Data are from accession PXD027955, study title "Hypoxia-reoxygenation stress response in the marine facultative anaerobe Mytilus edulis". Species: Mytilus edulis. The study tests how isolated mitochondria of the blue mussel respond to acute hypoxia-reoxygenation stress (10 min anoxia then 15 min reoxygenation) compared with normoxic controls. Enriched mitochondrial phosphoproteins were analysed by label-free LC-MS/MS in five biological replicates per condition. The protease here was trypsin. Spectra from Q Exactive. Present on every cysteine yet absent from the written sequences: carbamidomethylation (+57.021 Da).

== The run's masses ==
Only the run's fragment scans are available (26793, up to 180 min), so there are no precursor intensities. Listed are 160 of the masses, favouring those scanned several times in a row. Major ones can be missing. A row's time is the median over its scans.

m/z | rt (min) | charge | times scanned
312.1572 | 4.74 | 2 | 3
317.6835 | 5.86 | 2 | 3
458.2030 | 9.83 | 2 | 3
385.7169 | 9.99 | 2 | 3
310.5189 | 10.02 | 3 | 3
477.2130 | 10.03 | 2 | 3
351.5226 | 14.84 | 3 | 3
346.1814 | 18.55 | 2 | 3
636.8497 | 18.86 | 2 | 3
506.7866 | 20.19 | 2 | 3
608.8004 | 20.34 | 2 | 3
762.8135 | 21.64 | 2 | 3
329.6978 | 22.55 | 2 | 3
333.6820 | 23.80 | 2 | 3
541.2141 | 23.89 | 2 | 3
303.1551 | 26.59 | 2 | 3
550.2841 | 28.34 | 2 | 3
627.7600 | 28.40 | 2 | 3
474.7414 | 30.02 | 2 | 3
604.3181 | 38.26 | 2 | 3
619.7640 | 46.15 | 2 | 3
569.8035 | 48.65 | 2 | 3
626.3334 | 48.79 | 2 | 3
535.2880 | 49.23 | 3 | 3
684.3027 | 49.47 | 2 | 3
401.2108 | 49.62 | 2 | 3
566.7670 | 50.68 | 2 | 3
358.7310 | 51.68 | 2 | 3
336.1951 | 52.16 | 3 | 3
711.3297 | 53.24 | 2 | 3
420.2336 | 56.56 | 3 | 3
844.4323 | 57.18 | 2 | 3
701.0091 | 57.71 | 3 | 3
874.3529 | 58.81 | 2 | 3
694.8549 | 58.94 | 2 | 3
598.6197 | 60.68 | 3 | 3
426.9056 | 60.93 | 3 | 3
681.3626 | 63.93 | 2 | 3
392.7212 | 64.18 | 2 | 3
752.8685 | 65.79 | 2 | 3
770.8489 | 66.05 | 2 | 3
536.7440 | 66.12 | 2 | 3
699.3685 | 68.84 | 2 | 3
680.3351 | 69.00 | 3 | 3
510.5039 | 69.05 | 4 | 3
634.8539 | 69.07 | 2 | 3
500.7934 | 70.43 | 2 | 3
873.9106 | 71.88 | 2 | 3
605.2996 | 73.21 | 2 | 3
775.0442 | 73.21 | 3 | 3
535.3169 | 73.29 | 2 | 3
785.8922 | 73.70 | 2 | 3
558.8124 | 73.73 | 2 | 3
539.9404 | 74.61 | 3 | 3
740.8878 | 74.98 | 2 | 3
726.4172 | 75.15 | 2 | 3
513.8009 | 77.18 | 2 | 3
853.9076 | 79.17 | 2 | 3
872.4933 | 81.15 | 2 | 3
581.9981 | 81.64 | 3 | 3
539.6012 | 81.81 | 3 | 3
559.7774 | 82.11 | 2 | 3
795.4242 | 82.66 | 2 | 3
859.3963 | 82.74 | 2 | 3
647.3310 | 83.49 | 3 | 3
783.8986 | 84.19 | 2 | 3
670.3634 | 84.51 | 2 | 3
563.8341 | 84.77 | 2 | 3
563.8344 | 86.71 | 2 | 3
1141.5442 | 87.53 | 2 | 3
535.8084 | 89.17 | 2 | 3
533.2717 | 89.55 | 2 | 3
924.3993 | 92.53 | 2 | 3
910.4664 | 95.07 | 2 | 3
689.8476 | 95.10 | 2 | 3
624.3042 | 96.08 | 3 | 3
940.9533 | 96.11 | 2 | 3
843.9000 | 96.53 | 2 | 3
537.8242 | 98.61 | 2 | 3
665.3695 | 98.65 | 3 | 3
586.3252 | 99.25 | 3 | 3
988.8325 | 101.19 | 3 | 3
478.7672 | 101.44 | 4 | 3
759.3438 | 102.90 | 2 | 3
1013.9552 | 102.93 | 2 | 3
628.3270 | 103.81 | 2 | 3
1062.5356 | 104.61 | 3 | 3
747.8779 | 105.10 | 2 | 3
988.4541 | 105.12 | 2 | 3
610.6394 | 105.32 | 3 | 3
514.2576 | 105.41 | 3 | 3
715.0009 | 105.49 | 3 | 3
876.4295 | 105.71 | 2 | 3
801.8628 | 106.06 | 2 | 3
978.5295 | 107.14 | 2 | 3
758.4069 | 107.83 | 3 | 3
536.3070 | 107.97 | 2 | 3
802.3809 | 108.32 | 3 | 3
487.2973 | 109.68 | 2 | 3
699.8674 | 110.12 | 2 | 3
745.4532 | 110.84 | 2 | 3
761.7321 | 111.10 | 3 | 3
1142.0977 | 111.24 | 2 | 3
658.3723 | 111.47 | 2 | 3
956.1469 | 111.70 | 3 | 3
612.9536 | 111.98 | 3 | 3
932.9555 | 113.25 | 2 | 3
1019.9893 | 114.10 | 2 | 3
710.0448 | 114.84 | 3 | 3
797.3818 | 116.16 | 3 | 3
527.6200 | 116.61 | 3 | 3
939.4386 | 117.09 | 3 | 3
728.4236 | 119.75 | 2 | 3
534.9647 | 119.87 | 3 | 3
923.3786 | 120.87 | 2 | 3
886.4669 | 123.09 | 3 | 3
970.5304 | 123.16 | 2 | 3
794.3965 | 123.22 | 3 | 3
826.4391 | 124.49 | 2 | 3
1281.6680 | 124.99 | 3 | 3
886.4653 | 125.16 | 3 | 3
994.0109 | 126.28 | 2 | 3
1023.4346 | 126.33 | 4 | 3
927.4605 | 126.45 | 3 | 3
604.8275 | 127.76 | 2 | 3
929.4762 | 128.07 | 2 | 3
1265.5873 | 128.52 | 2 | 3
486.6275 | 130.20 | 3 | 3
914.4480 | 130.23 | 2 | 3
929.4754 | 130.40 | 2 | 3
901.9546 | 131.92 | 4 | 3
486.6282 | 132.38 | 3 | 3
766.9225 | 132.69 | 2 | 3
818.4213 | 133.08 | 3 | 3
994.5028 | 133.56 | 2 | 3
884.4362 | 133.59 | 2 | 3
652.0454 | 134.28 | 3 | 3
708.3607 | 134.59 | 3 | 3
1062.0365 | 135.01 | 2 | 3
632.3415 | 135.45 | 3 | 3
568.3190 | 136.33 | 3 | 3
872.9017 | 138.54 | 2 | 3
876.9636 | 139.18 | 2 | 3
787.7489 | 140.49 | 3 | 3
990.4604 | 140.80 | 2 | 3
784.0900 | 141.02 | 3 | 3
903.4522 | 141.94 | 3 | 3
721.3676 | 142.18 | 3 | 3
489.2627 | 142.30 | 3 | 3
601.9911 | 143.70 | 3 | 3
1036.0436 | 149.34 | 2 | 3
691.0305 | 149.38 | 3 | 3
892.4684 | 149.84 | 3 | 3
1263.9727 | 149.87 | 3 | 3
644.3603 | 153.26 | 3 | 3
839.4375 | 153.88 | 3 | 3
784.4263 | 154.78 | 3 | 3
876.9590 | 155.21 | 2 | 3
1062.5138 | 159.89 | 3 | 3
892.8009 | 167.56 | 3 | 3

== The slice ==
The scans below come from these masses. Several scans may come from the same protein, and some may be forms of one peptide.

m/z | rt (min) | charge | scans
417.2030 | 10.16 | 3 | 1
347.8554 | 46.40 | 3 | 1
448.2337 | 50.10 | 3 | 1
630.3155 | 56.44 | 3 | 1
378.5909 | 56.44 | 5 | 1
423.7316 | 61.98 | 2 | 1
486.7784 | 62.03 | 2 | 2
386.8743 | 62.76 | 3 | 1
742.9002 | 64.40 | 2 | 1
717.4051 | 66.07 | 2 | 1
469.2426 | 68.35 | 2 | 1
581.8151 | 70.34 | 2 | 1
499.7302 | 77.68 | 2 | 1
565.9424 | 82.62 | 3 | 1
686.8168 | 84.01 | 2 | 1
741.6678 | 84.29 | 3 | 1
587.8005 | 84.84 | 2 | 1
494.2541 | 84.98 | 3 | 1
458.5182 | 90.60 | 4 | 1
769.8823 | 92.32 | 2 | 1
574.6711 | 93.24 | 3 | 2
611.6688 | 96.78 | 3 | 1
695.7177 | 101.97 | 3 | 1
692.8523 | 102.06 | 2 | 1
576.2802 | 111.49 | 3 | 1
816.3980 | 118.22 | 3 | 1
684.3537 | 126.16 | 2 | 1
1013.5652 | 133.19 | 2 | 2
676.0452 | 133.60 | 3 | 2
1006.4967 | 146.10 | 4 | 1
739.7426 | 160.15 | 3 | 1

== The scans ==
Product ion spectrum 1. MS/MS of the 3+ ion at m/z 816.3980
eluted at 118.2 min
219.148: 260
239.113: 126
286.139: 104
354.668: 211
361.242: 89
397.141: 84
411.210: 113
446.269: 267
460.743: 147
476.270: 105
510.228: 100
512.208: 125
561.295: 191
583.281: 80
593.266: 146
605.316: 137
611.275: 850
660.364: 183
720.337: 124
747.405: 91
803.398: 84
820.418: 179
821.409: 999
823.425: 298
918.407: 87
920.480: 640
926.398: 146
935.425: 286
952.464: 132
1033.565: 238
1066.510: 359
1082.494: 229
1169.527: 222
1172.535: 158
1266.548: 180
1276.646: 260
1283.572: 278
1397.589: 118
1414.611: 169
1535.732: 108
Interpreted peaks:
mz,ion
361.24,y3 +TLK
476.27,y4 +D
605.32,y5 +E
720.34,y6 +D
935.43,y8 +NT
1082.49,y9 +F
1169.53,y10 +S
1283.57,y11 +N
1414.61,y12 +M
239.11,b2 +TH
512.21,b5 +GTD
611.28,b6 +V
354.67,b7^2 +P
821.41,b8 +L
411.21,b8^2
920.48,b9 +V
460.74,b9^2
1033.57,b10 +L
918.41,y8-NH3
1266.55,y11-NH3
1397.59,y12-NH3
593.27,b6-H2O
803.40,b8-H2O
583.28,a6
Peptide: THGTDVPLVLMNSFNTDEDTLK (very strong)
Source protein: UTP--glucose-1-phosphate uridylyltransferase (MEDL_63916, A0A8S3VF90)

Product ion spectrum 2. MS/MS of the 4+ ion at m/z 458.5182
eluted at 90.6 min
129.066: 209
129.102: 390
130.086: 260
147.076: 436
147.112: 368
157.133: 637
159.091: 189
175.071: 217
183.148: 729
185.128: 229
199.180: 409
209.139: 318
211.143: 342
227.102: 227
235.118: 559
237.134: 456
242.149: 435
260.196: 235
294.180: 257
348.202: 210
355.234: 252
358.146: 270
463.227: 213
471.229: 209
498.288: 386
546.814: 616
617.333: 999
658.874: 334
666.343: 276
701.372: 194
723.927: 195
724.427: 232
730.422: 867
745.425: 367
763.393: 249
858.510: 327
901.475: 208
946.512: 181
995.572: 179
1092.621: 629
Interpreted peaks:
mz,ion
147.11,y1 +K
260.20,y2 +L
617.33,y5 +PEM
745.43,y6 +K
858.51,y7 +I
995.57,y8 +H
1092.62,y9 +P
546.81,y9^2
723.93,y12^2 +LQL
175.07,b2 +SS
498.29,b5 +PLL
129.10,y1-H2O
130.09,y1-NH3
658.87,y11-NH3^2
147.08,a2
348.20,int LPH
355.23,int LLQ
471.23,int PEML
724.43,y12^2 M+1
Peptide: SSPLLQLPHIKPEMLK (very strong)
Source protein: SEC63 (MEDL_59990, A0A8S3V030)

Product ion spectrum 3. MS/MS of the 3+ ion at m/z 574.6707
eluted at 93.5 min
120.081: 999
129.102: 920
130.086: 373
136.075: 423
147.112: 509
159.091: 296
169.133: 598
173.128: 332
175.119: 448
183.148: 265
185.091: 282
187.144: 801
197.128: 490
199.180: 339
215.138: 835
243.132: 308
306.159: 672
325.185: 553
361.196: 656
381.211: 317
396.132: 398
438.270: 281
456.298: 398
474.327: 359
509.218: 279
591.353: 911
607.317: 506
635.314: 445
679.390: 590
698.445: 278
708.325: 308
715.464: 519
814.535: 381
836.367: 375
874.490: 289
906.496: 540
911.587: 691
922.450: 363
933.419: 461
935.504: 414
Interpreted peaks:
mz,ion
147.11,y1 +K
474.33,y4 +LTL
715.46,y6 +QI
814.54,y7 +V
911.59,y8 +P
456.30,y8^2
129.10,y1-H2O
130.09,y1-NH3
698.45,y6-NH3
396.13,b3-NH3
509.22,b4-NH3
325.19,int PVQ
438.27,int PVQI
Peptide: QHM(+15.99)LITAPVQILTLK (strong)
Source protein: SEC63 (MEDL_59990, A0A8S3V030)

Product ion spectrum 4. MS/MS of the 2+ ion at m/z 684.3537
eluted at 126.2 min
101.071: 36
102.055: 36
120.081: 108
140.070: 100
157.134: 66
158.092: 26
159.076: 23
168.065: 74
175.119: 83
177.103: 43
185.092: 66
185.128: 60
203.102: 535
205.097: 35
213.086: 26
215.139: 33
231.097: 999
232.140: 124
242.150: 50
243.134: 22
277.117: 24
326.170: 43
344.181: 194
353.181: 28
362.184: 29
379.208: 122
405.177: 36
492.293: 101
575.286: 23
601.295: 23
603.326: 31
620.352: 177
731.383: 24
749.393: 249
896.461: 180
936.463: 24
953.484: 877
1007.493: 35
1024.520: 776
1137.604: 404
Interpreted peaks:
mz,ion
175.12,y1 +R
232.14,y2 +G
379.21,y3 +F
492.29,y4 +L
620.35,y5 +Q
749.39,y6 +E
896.46,y7 +F
953.48,y8 +G
1024.52,y9 +A
1137.60,y10 +L
231.10,b2 +TE
344.18,b3 +L
158.09,y1-NH3
362.18,y3-NH3
603.33,y5-NH3
731.38,y6-H2O
936.46,y8-NH3
1007.49,y9-NH3
213.09,b2-H2O
326.17,b3-H2O
601.30,b6-H2O
203.10,a2
157.13,int LA-CO
177.10,int GF-CO
185.13,int LA
205.10,int GF
215.14,int EL-CO
242.15,int QL
243.13,int EL
277.12,int FE
405.18,int FEQ
101.07,imm(Q)
102.06,imm(E)
120.08,imm(F)
Peptide: TELAGFEQLFGR (very strong)
Source protein: UTP--glucose-1-phosphate uridylyltransferase (MEDL_63916, A0A8S3VF90)

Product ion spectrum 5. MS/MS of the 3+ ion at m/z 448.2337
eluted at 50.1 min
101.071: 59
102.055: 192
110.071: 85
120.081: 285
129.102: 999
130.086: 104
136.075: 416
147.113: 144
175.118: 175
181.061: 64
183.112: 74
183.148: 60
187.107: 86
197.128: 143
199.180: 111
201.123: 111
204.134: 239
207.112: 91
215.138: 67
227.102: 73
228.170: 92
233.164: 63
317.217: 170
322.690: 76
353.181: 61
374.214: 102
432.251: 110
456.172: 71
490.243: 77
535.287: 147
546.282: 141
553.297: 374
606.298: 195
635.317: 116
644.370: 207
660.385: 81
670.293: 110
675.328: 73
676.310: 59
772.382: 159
Interpreted peaks:
mz,ion
147.11,y1 +K
204.13,y2 +G
317.22,y3 +L
546.28,y5 +ND
675.33,y6 +E
772.38,y7 +P
129.10,y1-H2O
130.09,y1-NH3
187.11,y2-NH3
553.30,b5-H2O
102.06,a1
456.17,int PEND
Peptide: EDVKVPENDLGK (very strong)
Source protein: Eukaryotic translation initiation factor 5A (MEDL_1677, A0A8S3PS95)

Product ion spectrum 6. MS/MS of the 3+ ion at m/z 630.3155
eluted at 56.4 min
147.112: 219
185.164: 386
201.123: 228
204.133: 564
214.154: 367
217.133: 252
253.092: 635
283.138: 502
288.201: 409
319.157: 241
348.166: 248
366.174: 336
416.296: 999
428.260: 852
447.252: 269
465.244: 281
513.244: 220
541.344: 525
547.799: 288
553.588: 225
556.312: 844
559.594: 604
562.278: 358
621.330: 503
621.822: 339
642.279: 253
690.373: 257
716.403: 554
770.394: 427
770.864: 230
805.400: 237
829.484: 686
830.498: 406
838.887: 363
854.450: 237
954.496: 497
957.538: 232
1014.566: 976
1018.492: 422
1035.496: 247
Interpreted peaks:
mz,ion
147.11,y1 +K
204.13,y2 +G
319.16,y3 +D
447.25,y4 +K
562.28,y5 +D
690.37,y6 +K
805.40,y7 +D
1035.50,y9 +TE
838.89,y14^2
559.59,y14^3
465.24,b4
854.45,b7 +LFE
185.16,a2
366.17,int LHD
513.24,int HDLF
Peptide: VLHDLFETEDKDKDGK (very strong)
Source protein: peptidylprolyl isomerase (MEDL_39664, A0A8S3T477)
Likely also present: FPGQLNADLRK/2 at m/z 629.85, with y3 416.30, y6 716.40, y7 829.48, y8 957.54, y9 1014.57

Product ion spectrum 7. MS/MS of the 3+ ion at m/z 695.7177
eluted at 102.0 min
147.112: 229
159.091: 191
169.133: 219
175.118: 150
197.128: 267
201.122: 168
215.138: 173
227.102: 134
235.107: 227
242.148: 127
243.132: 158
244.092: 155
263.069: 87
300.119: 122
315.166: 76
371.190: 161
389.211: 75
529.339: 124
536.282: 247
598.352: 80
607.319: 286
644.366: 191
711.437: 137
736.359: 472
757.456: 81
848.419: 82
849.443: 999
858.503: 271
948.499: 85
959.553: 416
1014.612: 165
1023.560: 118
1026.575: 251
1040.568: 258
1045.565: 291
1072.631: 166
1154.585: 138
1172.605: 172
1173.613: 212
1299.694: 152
Interpreted peaks:
mz,ion
147.11,y1 +K
389.21,y4 +GNA
536.28,y5 +F
607.32,y6 +A
736.36,y7 +E
849.44,y8 +L
1045.57,y10 +PV
598.35,b5
711.44,b6 +L
1040.57,b9 +QSN
201.12,y2-NH3
315.17,y3-NH3
169.13,int PV-CO
197.13,int PV
215.14,int LE-CO
242.15,int QL
243.13,int LE
371.19,int EQL
Peptide: VKEQLLQSNPVLEAFGNAK (very strong)
Source protein: MYO1 (MEDL_47298, A0A8S3TLV4)

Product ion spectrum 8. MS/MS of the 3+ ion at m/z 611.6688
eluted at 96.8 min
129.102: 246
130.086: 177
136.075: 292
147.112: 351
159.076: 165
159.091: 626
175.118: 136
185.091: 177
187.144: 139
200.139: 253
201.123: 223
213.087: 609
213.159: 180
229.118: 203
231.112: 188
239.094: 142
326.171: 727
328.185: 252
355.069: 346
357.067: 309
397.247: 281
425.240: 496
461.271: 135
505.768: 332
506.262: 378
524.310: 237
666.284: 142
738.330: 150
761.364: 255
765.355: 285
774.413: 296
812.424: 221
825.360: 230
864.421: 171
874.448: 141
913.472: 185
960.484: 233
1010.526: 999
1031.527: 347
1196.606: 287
Interpreted peaks:
mz,ion
147.11,y1 +K
812.42,y7
913.47,y8 +T
1010.53,y9 +P
505.77,y9^2
1196.61,y10 +W
326.17,b3 +IPD
129.10,y1-H2O
130.09,y1-NH3
328.19,int DLV
425.24,int PDLV
524.31,int PDLVV
666.28,int PTSHNE
159.09,imm(W)
Peptide: IPDLVVWPTSHNEVVK (strong)
Source protein: Alkylglycerone-phosphate synthase (MEDL_44639, A0A8S3TNK3)

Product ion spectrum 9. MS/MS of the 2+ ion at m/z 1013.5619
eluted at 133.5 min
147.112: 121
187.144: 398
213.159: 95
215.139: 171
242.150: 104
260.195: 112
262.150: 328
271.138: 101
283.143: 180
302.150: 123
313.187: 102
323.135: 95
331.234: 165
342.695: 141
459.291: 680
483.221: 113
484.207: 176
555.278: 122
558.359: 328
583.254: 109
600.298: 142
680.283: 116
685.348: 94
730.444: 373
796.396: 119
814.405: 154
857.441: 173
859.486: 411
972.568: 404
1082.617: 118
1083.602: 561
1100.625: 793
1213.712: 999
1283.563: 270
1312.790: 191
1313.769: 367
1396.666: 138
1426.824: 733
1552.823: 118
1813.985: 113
Interpreted peaks:
mz,ion
147.11,y1 +K
260.20,y2 +I
331.23,y3 +A
459.29,y5 +GA
558.36,y6 +V
730.44,y8 +TA
859.49,y9 +E
972.57,y10 +L
1100.63,y11 +Q
1213.71,y12 +I
1312.79,y13 +V
1426.82,y14 +N
215.14,b2 +TL
600.30,b6
1082.62,y11-H2O
1083.60,y11-NH3
483.22,b5-H2O
484.21,b5-NH3
187.14,a2
213.16,int VI
242.15,int IQ
271.14,int NGV
313.19,int VNV
Peptide: TLDNGVNVIQLETAVGAAIK (very strong)
Source protein: UTP--glucose-1-phosphate uridylyltransferase (MEDL_63916, A0A8S3VF90)

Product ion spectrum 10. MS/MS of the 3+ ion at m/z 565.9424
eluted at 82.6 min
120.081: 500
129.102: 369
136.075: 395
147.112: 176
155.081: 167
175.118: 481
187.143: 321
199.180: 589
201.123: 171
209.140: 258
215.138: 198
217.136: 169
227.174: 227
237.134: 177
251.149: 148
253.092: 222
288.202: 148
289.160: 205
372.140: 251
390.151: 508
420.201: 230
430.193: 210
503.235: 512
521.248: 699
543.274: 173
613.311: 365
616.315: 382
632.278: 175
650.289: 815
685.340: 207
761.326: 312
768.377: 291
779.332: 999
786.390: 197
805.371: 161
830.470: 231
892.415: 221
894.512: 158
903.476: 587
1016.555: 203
Interpreted peaks:
mz,ion
175.12,y1 +R
289.16,y2 +N
420.20,y3 +M
521.25,y4 +T
650.29,y5 +E
779.33,y6 +E
892.42,y7 +L
253.09,b2 +DH
390.15,b3 +H
503.24,b4 +L
616.32,b5 +L
632.28,y5-H2O
761.33,y6-H2O
372.14,b3-H2O
685.34,b6-H2O
786.39,b7-H2O
187.14,int TL-CO
199.18,int LL-CO
201.12,int LS
215.14,int TL
227.17,int LL
251.15,int HL
Peptide: DHHLLSTLEETMNR (very strong)
Source protein: BOS complex subunit NCLN (MEDL_10155, A0A8S3QNS1)

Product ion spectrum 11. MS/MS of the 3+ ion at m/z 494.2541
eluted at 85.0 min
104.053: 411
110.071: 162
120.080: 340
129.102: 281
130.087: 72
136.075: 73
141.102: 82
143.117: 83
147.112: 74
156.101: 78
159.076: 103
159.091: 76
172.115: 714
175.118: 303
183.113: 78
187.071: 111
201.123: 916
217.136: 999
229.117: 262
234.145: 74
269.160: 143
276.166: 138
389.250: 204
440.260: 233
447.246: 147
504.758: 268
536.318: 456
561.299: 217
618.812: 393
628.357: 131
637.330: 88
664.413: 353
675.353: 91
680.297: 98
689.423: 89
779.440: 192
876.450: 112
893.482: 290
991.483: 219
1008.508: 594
Interpreted peaks:
mz,ion
175.12,y1 +R
276.17,y2 +T
389.25,y3 +L
536.32,y4 +F
664.41,y5 +K
779.44,y6 +D
893.48,y7 +N
447.25,y7^2
1008.51,y8 +D
504.76,y8^2
561.30,y9^2 +I
618.81,y10^2 +D
675.35,y11^2 +I
876.45,y7-NH3
991.48,y8-NH3
217.14,a2
201.12,int ID-CO
229.12,int ID
104.05,imm(M)
120.08,imm(F)
Peptide: MIDIDNDKFLTR (very strong)
Source protein: peptidylprolyl isomerase (MEDL_39664, A0A8S3T477)

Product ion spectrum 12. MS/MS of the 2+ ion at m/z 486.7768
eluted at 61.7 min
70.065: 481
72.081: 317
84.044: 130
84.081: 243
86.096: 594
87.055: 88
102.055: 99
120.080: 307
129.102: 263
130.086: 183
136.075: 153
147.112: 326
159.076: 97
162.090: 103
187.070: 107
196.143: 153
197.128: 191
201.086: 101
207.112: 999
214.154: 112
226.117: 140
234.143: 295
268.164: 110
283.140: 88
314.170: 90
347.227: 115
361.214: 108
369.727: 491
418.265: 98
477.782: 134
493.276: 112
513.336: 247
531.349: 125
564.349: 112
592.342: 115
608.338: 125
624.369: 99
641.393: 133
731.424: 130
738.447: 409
Interpreted peaks:
mz,ion
147.11,y1 +K
513.34,y5
641.39,y6 +Q
738.45,y7 +P
369.73,y7^2
129.10,y1-H2O
130.09,y1-NH3
624.37,y6-NH3
361.21,y7-NH3^2
207.11,a2
226.12,int PQ
268.16,int GPL
283.14,int PQG
493.28,int PQGPL
592.34,int PQGPLV
70.07,imm(P)
72.08,imm(V)
84.04,imm(Q-NH3)
84.08,imm(K-NH3)
86.10,imm(L/I)
120.08,imm(F)
Peptide: SFPQGPLVK (strong)
Source protein: UTP--glucose-1-phosphate uridylyltransferase (MEDL_63916, A0A8S3VF90)

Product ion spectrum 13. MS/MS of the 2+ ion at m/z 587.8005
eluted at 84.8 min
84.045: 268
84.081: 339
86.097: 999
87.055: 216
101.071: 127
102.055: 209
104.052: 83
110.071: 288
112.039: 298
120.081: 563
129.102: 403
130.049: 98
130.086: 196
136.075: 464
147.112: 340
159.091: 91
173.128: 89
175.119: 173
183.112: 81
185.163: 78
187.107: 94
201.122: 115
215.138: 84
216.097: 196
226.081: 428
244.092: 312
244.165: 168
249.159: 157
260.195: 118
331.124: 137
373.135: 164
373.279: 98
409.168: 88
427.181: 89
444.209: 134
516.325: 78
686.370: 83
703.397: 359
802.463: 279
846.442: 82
Interpreted peaks:
mz,ion
147.11,y1 +K
260.20,y2 +L
373.28,y3 +L
703.40,y6 +NTD
802.46,y7 +V
130.05,b1 +(+42.01)-S
244.09,b2 +N
373.14,b3 +E
129.10,y1-H2O
130.09,y1-NH3
686.37,y6-NH3
226.08,b2-H2O
102.06,a1
216.10,a2
331.12,int NTD
444.21,int EVNT
84.05,imm(E-H2O)
84.08,imm(K-NH3)
86.10,imm(L/I)
87.06,imm(N)
Peptide: (+42.01)-SNEVNTDLLK (very strong)
Source protein: Acyl-coenzyme A oxidase (MEDL_63927, A0A8S3V3H2)

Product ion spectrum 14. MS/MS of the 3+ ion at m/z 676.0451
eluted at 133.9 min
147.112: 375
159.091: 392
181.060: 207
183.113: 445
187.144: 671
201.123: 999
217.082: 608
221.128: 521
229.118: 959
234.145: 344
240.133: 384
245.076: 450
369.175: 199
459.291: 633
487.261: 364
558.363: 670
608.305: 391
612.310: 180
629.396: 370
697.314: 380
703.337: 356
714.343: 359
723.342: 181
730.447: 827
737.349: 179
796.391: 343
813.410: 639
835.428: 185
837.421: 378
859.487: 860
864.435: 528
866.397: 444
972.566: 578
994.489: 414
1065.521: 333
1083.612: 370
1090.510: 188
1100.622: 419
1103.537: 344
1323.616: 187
The same neutral mass as scan 9, in a different charge state and at about the same time. Shared peaks include scan 9's y1, y5, y6, y8, y9, y10 and y11.
Interpreted peaks:
mz,ion
147.11,y1 +K
459.29,y5
558.36,y6 +V
629.40,y7 +A
730.45,y8 +T
859.49,y9 +E
972.57,y10 +L
1100.62,y11 +Q
714.34,b7
813.41,b8 +V
1083.61,y11-NH3
697.31,b7-NH3
796.39,b8-NH3
187.14,a2
201.12,int LD-CO
229.12,int LD
Peptide: TLDNGVNVIQLETAVGAAIK (very strong)
Source protein: UTP--glucose-1-phosphate uridylyltransferase (MEDL_63916, A0A8S3VF90)

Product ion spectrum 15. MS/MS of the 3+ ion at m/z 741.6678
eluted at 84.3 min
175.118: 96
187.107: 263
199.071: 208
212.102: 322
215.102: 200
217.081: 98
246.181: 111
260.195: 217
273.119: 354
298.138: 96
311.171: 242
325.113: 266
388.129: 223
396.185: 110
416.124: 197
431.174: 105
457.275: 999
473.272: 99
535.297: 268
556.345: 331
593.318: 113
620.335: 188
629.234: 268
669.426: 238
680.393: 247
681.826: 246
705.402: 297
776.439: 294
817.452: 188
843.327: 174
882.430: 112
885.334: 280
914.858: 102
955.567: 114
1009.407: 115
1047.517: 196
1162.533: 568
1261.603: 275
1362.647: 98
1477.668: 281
Interpreted peaks:
mz,ion
260.20,y2 +IK
680.39,y6
817.45,y7 +H
1047.52,y9 +DD
1162.53,y10 +D
1261.60,y11 +V
1362.65,y12 +T
681.83,y12^2
1477.67,y13 +D
273.12,b3 +QSG
199.07,b2-NH3
416.12,b4-NH3
629.23,b6-H2O
843.33,b8-H2O
431.17,int DVDT
Peptide: QSGCVDVDTVDDDHSFSVIK (strong)
Source protein: MYO1 (MEDL_47298, A0A8S3TLV4)

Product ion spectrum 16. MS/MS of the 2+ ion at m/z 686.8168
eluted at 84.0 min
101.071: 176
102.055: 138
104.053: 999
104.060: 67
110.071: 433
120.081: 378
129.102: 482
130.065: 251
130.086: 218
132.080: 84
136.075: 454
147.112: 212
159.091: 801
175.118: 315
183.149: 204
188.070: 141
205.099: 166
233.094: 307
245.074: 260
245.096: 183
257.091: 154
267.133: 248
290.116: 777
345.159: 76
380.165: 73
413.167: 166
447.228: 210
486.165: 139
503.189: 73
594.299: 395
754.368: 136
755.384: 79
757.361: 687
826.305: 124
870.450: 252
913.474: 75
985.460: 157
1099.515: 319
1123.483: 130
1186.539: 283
Interpreted peaks:
mz,ion
175.12,y1 +R
447.23,y4 +GSQ
594.30,y5 +F
757.36,y6 +Y
870.45,y7 +I
985.46,y8 +D
1099.52,y9 +N
1186.54,y10 +S
503.19,b4
486.17,b4-NH3
101.07,imm(Q)
120.08,imm(F)
136.08,imm(Y)
159.09,imm(W)
Peptide: WSNDIYFGSQR (very strong)
Source protein: ALOX5 (MEDL_18743, A0A8S3RGS5)

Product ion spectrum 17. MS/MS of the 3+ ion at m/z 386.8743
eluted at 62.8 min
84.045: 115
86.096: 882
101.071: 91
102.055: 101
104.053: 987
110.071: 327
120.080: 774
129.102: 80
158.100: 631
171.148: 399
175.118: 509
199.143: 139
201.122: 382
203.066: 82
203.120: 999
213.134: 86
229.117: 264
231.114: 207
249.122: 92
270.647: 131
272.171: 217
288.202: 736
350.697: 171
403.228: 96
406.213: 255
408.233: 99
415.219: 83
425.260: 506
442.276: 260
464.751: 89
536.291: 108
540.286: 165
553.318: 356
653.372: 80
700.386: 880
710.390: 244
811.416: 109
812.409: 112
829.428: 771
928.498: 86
Interpreted peaks:
mz,ion
175.12,y1 +R
288.20,y2 +L
425.26,y3 +H
213.13,y3^2
553.32,y4 +Q
700.39,y5 +F
350.70,y5^2
829.43,y6 +E
415.22,y6^2
928.50,y7 +V
464.75,y7^2
231.11,b2 +MV
408.23,y3-NH3
536.29,y4-NH3
811.42,y6-H2O
812.41,y6-NH3
406.21,y6-H2O^2
203.12,a2
171.15,int VV-CO
199.14,int VV
229.12,int VE
84.05,imm(E-H2O)
86.10,imm(L/I)
101.07,imm(Q)
102.06,imm(E)
104.05,imm(M)
110.07,imm(H)
120.08,imm(F)
Peptide: MVVEFQHLR (very strong)
Source protein: ATPeV0D (MEDL_29133, A0A8S3S0H0)
Likely also present: ISDMGLHDLR/3 at m/z 386.20, with b2 201.12, y3 403.23, y4 540.29, y5 653.37, y6 710.39

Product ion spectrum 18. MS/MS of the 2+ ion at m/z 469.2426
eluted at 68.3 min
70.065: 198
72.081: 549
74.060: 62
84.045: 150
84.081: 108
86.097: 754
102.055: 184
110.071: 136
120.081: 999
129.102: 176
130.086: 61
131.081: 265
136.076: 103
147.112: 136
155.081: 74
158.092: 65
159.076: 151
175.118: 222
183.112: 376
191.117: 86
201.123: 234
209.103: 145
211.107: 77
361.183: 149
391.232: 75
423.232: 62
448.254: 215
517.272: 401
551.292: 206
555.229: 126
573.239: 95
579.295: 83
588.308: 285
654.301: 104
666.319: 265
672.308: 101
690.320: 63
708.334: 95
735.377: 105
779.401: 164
Interpreted peaks:
mz,ion
175.12,y1 +R
423.23,y3 +FT
551.29,y4 +Q
666.32,y5 +D
779.40,y6 +L
159.08,b2 +SA
158.09,y1-NH3
131.08,a2
74.06,imm(T)
84.05,imm(Q-NH3)
86.10,imm(L/I)
120.08,imm(F)
Peptide: SALDQFTR (very strong)
Source protein: Ketoreductase domain-containing protein (MEDL_32595, A0A8S3SE09)

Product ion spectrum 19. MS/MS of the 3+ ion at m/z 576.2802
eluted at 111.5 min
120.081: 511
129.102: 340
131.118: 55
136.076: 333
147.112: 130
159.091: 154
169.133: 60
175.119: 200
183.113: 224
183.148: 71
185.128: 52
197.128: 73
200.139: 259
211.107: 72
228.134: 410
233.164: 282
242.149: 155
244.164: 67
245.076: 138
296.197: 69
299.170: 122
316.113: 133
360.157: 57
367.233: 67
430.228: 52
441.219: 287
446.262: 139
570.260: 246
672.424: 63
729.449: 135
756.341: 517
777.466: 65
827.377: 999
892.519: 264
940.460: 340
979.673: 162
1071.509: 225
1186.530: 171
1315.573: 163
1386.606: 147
Interpreted peaks:
mz,ion
175.12,y1 +R
441.22,y3 +HE
570.26,y4 +E
756.34,y5 +W
827.38,y6 +A
940.46,y7 +L
1071.51,y8 +M
1186.53,y9 +D
1315.57,y10 +E
1386.61,y11 +A
228.13,b2 +IN
211.11,b2-NH3
200.14,a2
185.13,int LA
245.08,int ED
299.17,int NLA
316.11,int AED
360.16,int DML
159.09,imm(W)
Peptide: INLAEDMLAWEHER (very strong)
Source protein: BOS complex subunit NCLN (MEDL_10155, A0A8S3QNS1)

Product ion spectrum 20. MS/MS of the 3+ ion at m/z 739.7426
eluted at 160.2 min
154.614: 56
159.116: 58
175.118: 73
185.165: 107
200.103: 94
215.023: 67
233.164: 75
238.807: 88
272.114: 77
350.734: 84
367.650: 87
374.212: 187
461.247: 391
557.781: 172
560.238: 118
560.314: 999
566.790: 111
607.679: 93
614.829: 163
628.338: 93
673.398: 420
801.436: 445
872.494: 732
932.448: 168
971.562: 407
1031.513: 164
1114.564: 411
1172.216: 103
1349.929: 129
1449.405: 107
Interpreted peaks:
mz,ion
175.12,y1 +R
374.21,y4 +GAA
461.25,y5 +S
560.31,y6 +V
673.40,y7 +L
872.49,y9 +AQ
971.56,y10 +V
932.45,b8
1031.51,b9 +V
1114.56,b10-H2O
200.10,int AQ
Peptide: TPFLVNEMVTIVAQLVSGAAR as its M+1 isotope (strong)
Source protein: SEC63 (MEDL_59990, A0A8S3V030)

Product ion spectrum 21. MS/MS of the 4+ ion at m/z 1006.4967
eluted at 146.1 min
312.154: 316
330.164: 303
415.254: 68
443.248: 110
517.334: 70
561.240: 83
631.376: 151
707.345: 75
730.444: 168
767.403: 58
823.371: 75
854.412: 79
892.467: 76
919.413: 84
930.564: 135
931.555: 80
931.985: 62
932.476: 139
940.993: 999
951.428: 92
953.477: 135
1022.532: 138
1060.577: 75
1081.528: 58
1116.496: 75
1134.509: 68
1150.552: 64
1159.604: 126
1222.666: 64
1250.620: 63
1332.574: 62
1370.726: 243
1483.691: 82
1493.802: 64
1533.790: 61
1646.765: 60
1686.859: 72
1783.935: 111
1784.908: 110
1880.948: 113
Interpreted peaks:
mz,ion
517.33,y5
631.38,y6 +N
730.44,y7 +V
930.56,y9 +SL
1686.86,y16
1783.94,y17 +P
892.47,y17^2
940.99,y18^2 +P
1022.53,y19^2 +Y
330.16,b3 +ESL
443.25,b4 +L
1159.60,b11
1646.77,b30^2
931.99,y18-H2O^2
932.48,y18-NH3^2
1150.55,y21-NH3^2
312.15,b3-H2O
415.25,a4
561.24,int PPGHGD
Peptide: ESLLPIGNSFTSDNTESWYPPGHGDVYQSLVNSGLLK as its M+1 isotope (strong)
Source protein: UTP--glucose-1-phosphate uridylyltransferase (MEDL_63916, A0A8S3VF90)

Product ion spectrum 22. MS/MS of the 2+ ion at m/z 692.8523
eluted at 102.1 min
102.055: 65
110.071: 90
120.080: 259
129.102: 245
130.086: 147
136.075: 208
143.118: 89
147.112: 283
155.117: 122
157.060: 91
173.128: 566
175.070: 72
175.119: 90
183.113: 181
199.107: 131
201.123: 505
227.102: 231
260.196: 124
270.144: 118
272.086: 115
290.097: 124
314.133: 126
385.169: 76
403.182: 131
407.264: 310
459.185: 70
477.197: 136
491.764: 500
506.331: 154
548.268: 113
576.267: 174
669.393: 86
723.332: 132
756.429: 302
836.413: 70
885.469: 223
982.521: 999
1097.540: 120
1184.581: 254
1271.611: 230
Interpreted peaks:
mz,ion
147.11,y1 +K
260.20,y2 +L
407.26,y3 +F
506.33,y4 +V
669.39,y5 +Y
756.43,y6 +S
885.47,y7 +E
982.52,y8 +P
491.76,y8^2
1097.54,y9 +D
1184.58,y10 +S
1271.61,y11 +S
201.12,b2 +LS
403.18,b4 +SD
129.10,y1-H2O
130.09,y1-NH3
183.11,b2-H2O
270.14,b3-H2O
385.17,b4-H2O
173.13,a2
157.06,int SS-H2O
175.07,int SS
199.11,int PE-CO
227.10,int PE
272.09,int SSD-H2O
290.10,int SSD
314.13,int PES
477.20,int PESY
576.27,int PESYV
723.33,int PESYVF
102.06,imm(E)
120.08,imm(F)
136.08,imm(Y)
Peptide: LSSDPESYVFLK (very strong)
Source protein: MYO1 (MEDL_47298, A0A8S3TLV4)

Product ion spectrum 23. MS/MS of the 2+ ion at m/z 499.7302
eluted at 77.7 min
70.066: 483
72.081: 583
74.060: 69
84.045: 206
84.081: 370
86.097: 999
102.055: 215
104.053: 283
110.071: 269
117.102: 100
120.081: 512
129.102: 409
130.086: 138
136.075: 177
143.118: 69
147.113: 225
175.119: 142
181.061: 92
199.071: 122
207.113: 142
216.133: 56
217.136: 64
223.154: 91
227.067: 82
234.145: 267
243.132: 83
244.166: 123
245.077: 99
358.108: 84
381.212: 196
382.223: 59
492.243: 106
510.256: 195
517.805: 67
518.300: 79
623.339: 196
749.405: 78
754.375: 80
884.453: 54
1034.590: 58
Interpreted peaks:
mz,ion
147.11,y1 +K
234.15,y2 +S
381.21,y3 +F
510.26,y4 +E
623.34,y5 +L
754.38,y6 +M
245.08,b2 +ED
129.10,y1-H2O
130.09,y1-NH3
216.13,y2-H2O
492.24,y4-H2O
227.07,b2-H2O
358.11,b3-H2O
102.06,a1
243.13,int LE
84.05,imm(E-H2O)
84.08,imm(K-NH3)
86.10,imm(L/I)
104.05,imm(M)
120.08,imm(F)
Peptide: EDMLEFSK (very strong)
Source protein: RING-type E3 ubiquitin transferase (MEDL_7180, A0A8S3Q8S7)

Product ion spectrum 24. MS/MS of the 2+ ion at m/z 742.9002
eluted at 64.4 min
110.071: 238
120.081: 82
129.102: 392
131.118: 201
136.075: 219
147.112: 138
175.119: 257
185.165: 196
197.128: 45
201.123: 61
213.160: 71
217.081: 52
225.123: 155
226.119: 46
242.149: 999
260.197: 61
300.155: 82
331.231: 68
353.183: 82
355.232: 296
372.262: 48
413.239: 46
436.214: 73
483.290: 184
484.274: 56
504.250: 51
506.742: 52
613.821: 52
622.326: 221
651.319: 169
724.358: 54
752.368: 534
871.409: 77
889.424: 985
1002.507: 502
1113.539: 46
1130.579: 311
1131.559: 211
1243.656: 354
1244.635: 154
Interpreted peaks:
mz,ion
175.12,y1 +R
504.25,y4 +NQS
651.32,y5 +F
752.37,y6 +T
889.42,y7 +H
1002.51,y8 +I
1130.58,y9 +Q
1243.66,y10 +L
622.33,y10^2
242.15,b2 +LQ
355.23,b3 +L
483.29,b4 +Q
871.41,y7-H2O
436.21,y7-H2O^2
1113.54,y9-NH3
613.82,y10-NH3^2
225.12,b2-NH3
110.07,imm(H)
120.08,imm(F)
Peptide: LQLQIHTFNQSR (very strong)
Source protein: UTP--glucose-1-phosphate uridylyltransferase (MEDL_63916, A0A8S3VF90)

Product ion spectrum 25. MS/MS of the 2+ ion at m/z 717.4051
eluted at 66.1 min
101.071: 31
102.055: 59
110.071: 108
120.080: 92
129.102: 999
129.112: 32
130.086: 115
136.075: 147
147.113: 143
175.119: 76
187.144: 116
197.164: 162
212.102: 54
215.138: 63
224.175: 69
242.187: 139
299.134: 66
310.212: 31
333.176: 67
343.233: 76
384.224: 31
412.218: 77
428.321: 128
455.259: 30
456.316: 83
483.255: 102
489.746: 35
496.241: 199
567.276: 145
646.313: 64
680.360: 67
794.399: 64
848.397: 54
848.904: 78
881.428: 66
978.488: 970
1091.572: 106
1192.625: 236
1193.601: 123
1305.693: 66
Interpreted peaks:
mz,ion
147.11,y1 +K
333.18,y3 +GE
496.24,y4 +Y
567.28,y5 +A
680.36,y6 +L
794.40,y7 +N
881.43,y8 +S
978.49,y9 +P
489.75,y9^2
1091.57,y10 +I
1192.63,y11 +T
1305.69,y12 +L
242.19,b2 +KL
343.23,b3 +T
456.32,b4 +I
129.10,y1-H2O
130.09,y1-NH3
224.18,b2-H2O
428.32,a4
187.14,int LT-CO
215.14,int LT
299.13,int PSN
412.22,int IPSN
483.26,int PSNLA
102.06,imm(E)
136.08,imm(Y)
Peptide: KLTIPSNLAYGEK (very strong)
Source protein: peptidylprolyl isomerase (MEDL_39664, A0A8S3T477)

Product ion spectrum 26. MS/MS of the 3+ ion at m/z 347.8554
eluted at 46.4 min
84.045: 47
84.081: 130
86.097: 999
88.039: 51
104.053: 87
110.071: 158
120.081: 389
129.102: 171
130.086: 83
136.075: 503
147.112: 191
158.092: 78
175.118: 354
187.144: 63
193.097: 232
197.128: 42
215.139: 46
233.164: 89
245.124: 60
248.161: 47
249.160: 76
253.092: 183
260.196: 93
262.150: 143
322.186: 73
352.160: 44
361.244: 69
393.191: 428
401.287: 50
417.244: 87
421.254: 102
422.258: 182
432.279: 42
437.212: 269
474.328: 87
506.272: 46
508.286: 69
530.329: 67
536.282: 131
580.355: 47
Interpreted peaks:
mz,ion
175.12,y1 +R
262.15,y2 +S
393.19,y3 +M
506.27,y4 +I
322.19,b3 +ALH
437.21,b4 +D
536.28,b5 +V
158.09,y1-NH3
245.12,y2-NH3
508.29,a5
253.09,int HD
352.16,int HDV
86.10,imm(L/I)
88.04,imm(D)
104.05,imm(M)
110.07,imm(H)
Peptide: ALHDVIMSR (very strong)
Source protein: RING-type E3 ubiquitin transferase (MEDL_7180, A0A8S3Q8S7)

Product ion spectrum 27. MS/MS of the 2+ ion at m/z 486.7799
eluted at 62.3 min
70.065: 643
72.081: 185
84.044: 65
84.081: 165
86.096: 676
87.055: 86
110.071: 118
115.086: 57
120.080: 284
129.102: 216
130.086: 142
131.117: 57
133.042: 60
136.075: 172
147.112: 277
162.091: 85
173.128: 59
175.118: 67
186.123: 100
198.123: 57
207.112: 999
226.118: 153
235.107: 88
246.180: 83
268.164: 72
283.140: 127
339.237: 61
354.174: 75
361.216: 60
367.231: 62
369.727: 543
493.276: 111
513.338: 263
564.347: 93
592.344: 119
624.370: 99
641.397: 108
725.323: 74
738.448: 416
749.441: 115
The same precursor as scan 12. Shared peaks include scan 12's y1, y5, y6, y7 and y7^2.
Interpreted peaks:
mz,ion
147.11,y1 +K
246.18,y2 +V
513.34,y5 +GPL
641.40,y6 +Q
738.45,y7 +P
369.73,y7^2
235.11,b2 +SF
129.10,y1-H2O
130.09,y1-NH3
624.37,y6-NH3
361.22,y7-NH3^2
207.11,a2
198.12,int PQ-CO
226.12,int PQ
268.16,int GPL
283.14,int PQG
367.23,int GPLV
493.28,int PQGPL
592.34,int PQGPLV
70.07,imm(P)
72.08,imm(V)
84.04,imm(Q-NH3)
84.08,imm(K-NH3)
86.10,imm(L/I)
120.08,imm(F)
Peptide: SFPQGPLVK (very strong)
Source protein: UTP--glucose-1-phosphate uridylyltransferase (MEDL_63916, A0A8S3VF90)

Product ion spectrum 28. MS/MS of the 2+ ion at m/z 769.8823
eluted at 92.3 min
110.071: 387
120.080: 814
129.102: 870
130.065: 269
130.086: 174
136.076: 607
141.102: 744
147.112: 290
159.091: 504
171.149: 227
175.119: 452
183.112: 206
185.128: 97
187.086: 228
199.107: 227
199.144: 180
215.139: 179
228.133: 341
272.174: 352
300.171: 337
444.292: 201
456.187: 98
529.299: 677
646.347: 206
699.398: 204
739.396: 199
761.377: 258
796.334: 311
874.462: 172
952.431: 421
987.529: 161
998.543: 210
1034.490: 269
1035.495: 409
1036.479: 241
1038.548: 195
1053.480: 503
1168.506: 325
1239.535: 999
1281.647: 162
Interpreted peaks:
mz,ion
147.11,y1 +K
739.40,y6
1038.55,y8 +WL
1281.65,y10 +GW
129.10,y1-H2O
130.09,y1-NH3
761.38,precursor-NH3^2
136.08,imm(Y)
159.09,imm(W)
Peptide: QEGWWLYVSDKK (strong)
Source protein: SEC63 (MEDL_59990, A0A8S3V030)

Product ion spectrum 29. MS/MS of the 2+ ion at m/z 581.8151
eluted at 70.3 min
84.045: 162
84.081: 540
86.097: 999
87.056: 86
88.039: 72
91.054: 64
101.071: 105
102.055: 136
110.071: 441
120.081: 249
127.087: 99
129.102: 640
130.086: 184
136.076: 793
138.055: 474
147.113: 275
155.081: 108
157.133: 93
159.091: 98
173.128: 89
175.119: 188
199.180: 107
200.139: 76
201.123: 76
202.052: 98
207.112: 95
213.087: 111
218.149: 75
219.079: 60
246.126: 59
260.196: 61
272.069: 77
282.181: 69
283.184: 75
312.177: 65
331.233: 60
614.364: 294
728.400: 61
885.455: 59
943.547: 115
Interpreted peaks:
mz,ion
147.11,y1 +K
260.20,y2 +I
331.23,y3 +A
943.55,y9
219.08,b2 +AM(+15.99)
129.10,y1-H2O
130.09,y1-NH3
155.08,b2-CH4SO
84.05,imm(E-H2O)
84.08,imm(K-NH3)
86.10,imm(L/I)
102.06,imm(E)
Peptide: AM(+15.99)GEELAIAIK as its M+1 isotope (moderate)
Source protein: Eukaryotic translation initiation factor 5A (MEDL_1677, A0A8S3PS95), if the peptide is right

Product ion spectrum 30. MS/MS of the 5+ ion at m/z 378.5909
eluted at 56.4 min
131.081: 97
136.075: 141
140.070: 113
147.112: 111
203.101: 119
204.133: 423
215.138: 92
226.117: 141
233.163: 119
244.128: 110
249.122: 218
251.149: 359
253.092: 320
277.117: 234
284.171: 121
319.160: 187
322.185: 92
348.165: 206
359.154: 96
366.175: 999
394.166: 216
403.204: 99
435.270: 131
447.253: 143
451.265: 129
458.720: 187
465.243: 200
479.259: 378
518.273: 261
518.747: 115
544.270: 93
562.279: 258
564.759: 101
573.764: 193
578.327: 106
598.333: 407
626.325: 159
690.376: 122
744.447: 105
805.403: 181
Same neutral mass as scan 6, at another charge and at about the same time. Recurring here: that scan's b4, y1, y2, y3, y4, y5, y6 and y7.
Interpreted peaks:
mz,ion
147.11,y1 +K
204.13,y2 +G
319.16,y3 +D
447.25,y4 +K
562.28,y5 +D
690.38,y6 +K
805.40,y7 +D
403.20,y7^2
465.24,b4
578.33,b5 +L
544.27,y5-H2O
458.72,y8-H2O^2
573.76,y10-H2O^2
359.15,int DKD
366.18,int LHD
479.26,int LHDL
Peptide: VLHDLFETEDKDKDGK (very strong)
Source protein: peptidylprolyl isomerase (MEDL_39664, A0A8S3T477)

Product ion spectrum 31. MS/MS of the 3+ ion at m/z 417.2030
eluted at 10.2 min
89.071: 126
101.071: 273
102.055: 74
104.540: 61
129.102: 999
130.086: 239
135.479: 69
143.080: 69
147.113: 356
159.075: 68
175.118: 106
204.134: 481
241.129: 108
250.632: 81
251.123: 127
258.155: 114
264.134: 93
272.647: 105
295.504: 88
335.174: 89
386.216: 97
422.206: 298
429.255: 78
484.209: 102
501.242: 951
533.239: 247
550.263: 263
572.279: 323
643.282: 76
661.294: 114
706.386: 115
Interpreted peaks:
mz,ion
147.11,y1 +K
204.13,y2 +G
335.17,y3 +M
422.21,y4 +S
550.26,y5 +Q
258.16,b2 +TR
386.22,b3 +Q
501.24,b4 +D
251.12,b4^2
572.28,b5 +A
129.10,y1-H2O
130.09,y1-NH3
533.24,y5-NH3
661.29,y6-NH3
241.13,b2-NH3
484.21,b4-NH3
101.07,imm(Q)
Peptide: TRQDAQQSMGK (very strong)
Source protein: UTP--glucose-1-phosphate uridylyltransferase (MEDL_63916, A0A8S3VF90)

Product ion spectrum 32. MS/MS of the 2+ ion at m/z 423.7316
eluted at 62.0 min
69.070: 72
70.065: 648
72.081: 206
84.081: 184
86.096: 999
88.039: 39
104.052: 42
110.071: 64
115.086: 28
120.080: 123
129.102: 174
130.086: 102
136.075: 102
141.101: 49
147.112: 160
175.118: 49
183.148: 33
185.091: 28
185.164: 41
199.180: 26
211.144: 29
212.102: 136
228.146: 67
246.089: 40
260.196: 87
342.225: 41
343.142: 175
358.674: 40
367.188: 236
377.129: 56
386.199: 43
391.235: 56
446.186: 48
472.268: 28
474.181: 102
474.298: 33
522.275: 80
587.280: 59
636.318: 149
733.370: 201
Interpreted peaks:
mz,ion
147.11,y1 +K
260.20,y2 +L
391.24,y3 +M
522.28,y4 +M
636.32,y5 +N
733.37,y6 +P
367.19,y6^2
211.14,b2 +IP
129.10,y1-H2O
130.09,y1-NH3
358.67,y6-NH3^2
183.15,a2
212.10,int PN
246.09,int NM
343.14,int PNM
377.13,int NMM
474.18,int PNMM
70.07,imm(P)
84.08,imm(K-NH3)
86.10,imm(L/I)
104.05,imm(M)
Peptide: IPNMMLK (very strong)
Source protein: SEC63 (MEDL_59990, A0A8S3V030)

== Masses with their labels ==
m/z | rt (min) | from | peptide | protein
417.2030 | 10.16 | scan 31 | TRQDAQQSMGK | UTP--glucose-1-phosphate uridylyltransferase (A0A8S3VF90)
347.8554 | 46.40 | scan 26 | ALHDVIMSR | RING-type E3 ubiquitin transferase (A0A8S3Q8S7)
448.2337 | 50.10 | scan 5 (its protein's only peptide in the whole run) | EDVKVPENDLGK | Eukaryotic translation initiation factor 5A (A0A8S3PS95) (rests on one peptide)
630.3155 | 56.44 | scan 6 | VLHDLFETEDKDKDGK | peptidylprolyl isomerase (A0A8S3T477)
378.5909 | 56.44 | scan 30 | VLHDLFETEDKDKDGK | peptidylprolyl isomerase (A0A8S3T477)
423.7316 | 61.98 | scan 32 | IPNMMLK | SEC63 (A0A8S3V030)
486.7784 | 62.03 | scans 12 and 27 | SFPQGPLVK | UTP--glucose-1-phosphate uridylyltransferase (A0A8S3VF90)
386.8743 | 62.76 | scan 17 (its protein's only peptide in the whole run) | MVVEFQHLR | ATPeV0D (A0A8S3S0H0) (rests on one peptide)
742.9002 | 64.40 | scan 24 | LQLQIHTFNQSR | UTP--glucose-1-phosphate uridylyltransferase (A0A8S3VF90)
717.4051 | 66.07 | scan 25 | KLTIPSNLAYGEK | peptidylprolyl isomerase (A0A8S3T477)
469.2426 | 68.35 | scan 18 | SALDQFTR | Ketoreductase domain-containing protein (A0A8S3SE09)
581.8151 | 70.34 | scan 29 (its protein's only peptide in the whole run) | AM(+15.99)GEELAIAIK as its M+1 isotope (uncertain) | Eukaryotic translation initiation factor 5A (A0A8S3PS95), if the peptide is right (rests on one peptide)
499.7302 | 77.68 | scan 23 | EDMLEFSK | RING-type E3 ubiquitin transferase (A0A8S3Q8S7)
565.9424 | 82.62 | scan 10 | DHHLLSTLEETMNR | BOS complex subunit NCLN (A0A8S3QNS1)
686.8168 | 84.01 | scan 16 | WSNDIYFGSQR | ALOX5 (A0A8S3RGS5)
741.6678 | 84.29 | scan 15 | QSGCVDVDTVDDDHSFSVIK | MYO1 (A0A8S3TLV4)
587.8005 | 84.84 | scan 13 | (+42.01)-SNEVNTDLLK | Acyl-coenzyme A oxidase (A0A8S3V3H2)
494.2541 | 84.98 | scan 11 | MIDIDNDKFLTR | peptidylprolyl isomerase (A0A8S3T477)
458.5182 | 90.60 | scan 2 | SSPLLQLPHIKPEMLK | SEC63 (A0A8S3V030)
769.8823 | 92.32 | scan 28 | QEGWWLYVSDKK | SEC63 (A0A8S3V030)
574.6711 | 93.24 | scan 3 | QHM(+15.99)LITAPVQILTLK | SEC63 (A0A8S3V030)
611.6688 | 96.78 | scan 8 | IPDLVVWPTSHNEVVK | Alkylglycerone-phosphate synthase (A0A8S3TNK3)
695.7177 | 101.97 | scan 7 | VKEQLLQSNPVLEAFGNAK | MYO1 (A0A8S3TLV4)
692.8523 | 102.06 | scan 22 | LSSDPESYVFLK | MYO1 (A0A8S3TLV4)
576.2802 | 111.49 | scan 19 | INLAEDMLAWEHER | BOS complex subunit NCLN (A0A8S3QNS1)
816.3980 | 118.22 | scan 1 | THGTDVPLVLMNSFNTDEDTLK | UTP--glucose-1-phosphate uridylyltransferase (A0A8S3VF90)
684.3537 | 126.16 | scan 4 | TELAGFEQLFGR | UTP--glucose-1-phosphate uridylyltransferase (A0A8S3VF90)
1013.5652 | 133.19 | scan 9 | TLDNGVNVIQLETAVGAAIK | UTP--glucose-1-phosphate uridylyltransferase (A0A8S3VF90)
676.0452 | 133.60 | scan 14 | TLDNGVNVIQLETAVGAAIK | UTP--glucose-1-phosphate uridylyltransferase (A0A8S3VF90)
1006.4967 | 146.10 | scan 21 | ESLLPIGNSFTSDNTESWYPPGHGDVYQSLVNSGLLK as its M+1 isotope | UTP--glucose-1-phosphate uridylyltransferase (A0A8S3VF90)
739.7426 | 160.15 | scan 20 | TPFLVNEMVTIVAQLVSGAAR as its M+1 isotope | SEC63 (A0A8S3V030)

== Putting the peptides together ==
- Scans 1, 4, 9, 12, 14, 21, 24, 27 and 31: 7 peptides of UTP--glucose-1-phosphate uridylyltransferase (MEDL_63916, A0A8S3VF90). These scans cover residues 32-42, 61-72, 98-119, 127-138, 145-181, 300-319 and 365-373 of its 450 residues.
- Scans 2, 3, 20, 28 and 32: 5 peptides of SEC63 (MEDL_59990, A0A8S3V030). These scans cover residues 239-245, 331-351, 389-404 and 659-685 of its 765 residues.
- Scans 6, 11, 25 and 30: 3 peptides of peptidylprolyl isomerase (MEDL_39664, A0A8S3T477). These scans cover residues 55-67, 100-111 and 139-154 of its 168 residues.
- Scans 7, 15 and 22: 3 peptides of MYO1 (MEDL_47298, A0A8S3TLV4). These scans cover residues 138-156 and 225-256 of its 267 residues.
- Scans 10 and 19: 2 peptides of BOS complex subunit NCLN (MEDL_10155, A0A8S3QNS1). These scans cover residues 312-325 and 420-433 of its 509 residues.
- Scans 23 and 26: 2 peptides of RING-type E3 ubiquitin transferase (MEDL_7180, A0A8S3Q8S7). These scans cover residues 257-265 and 295-302 of its 579 residues.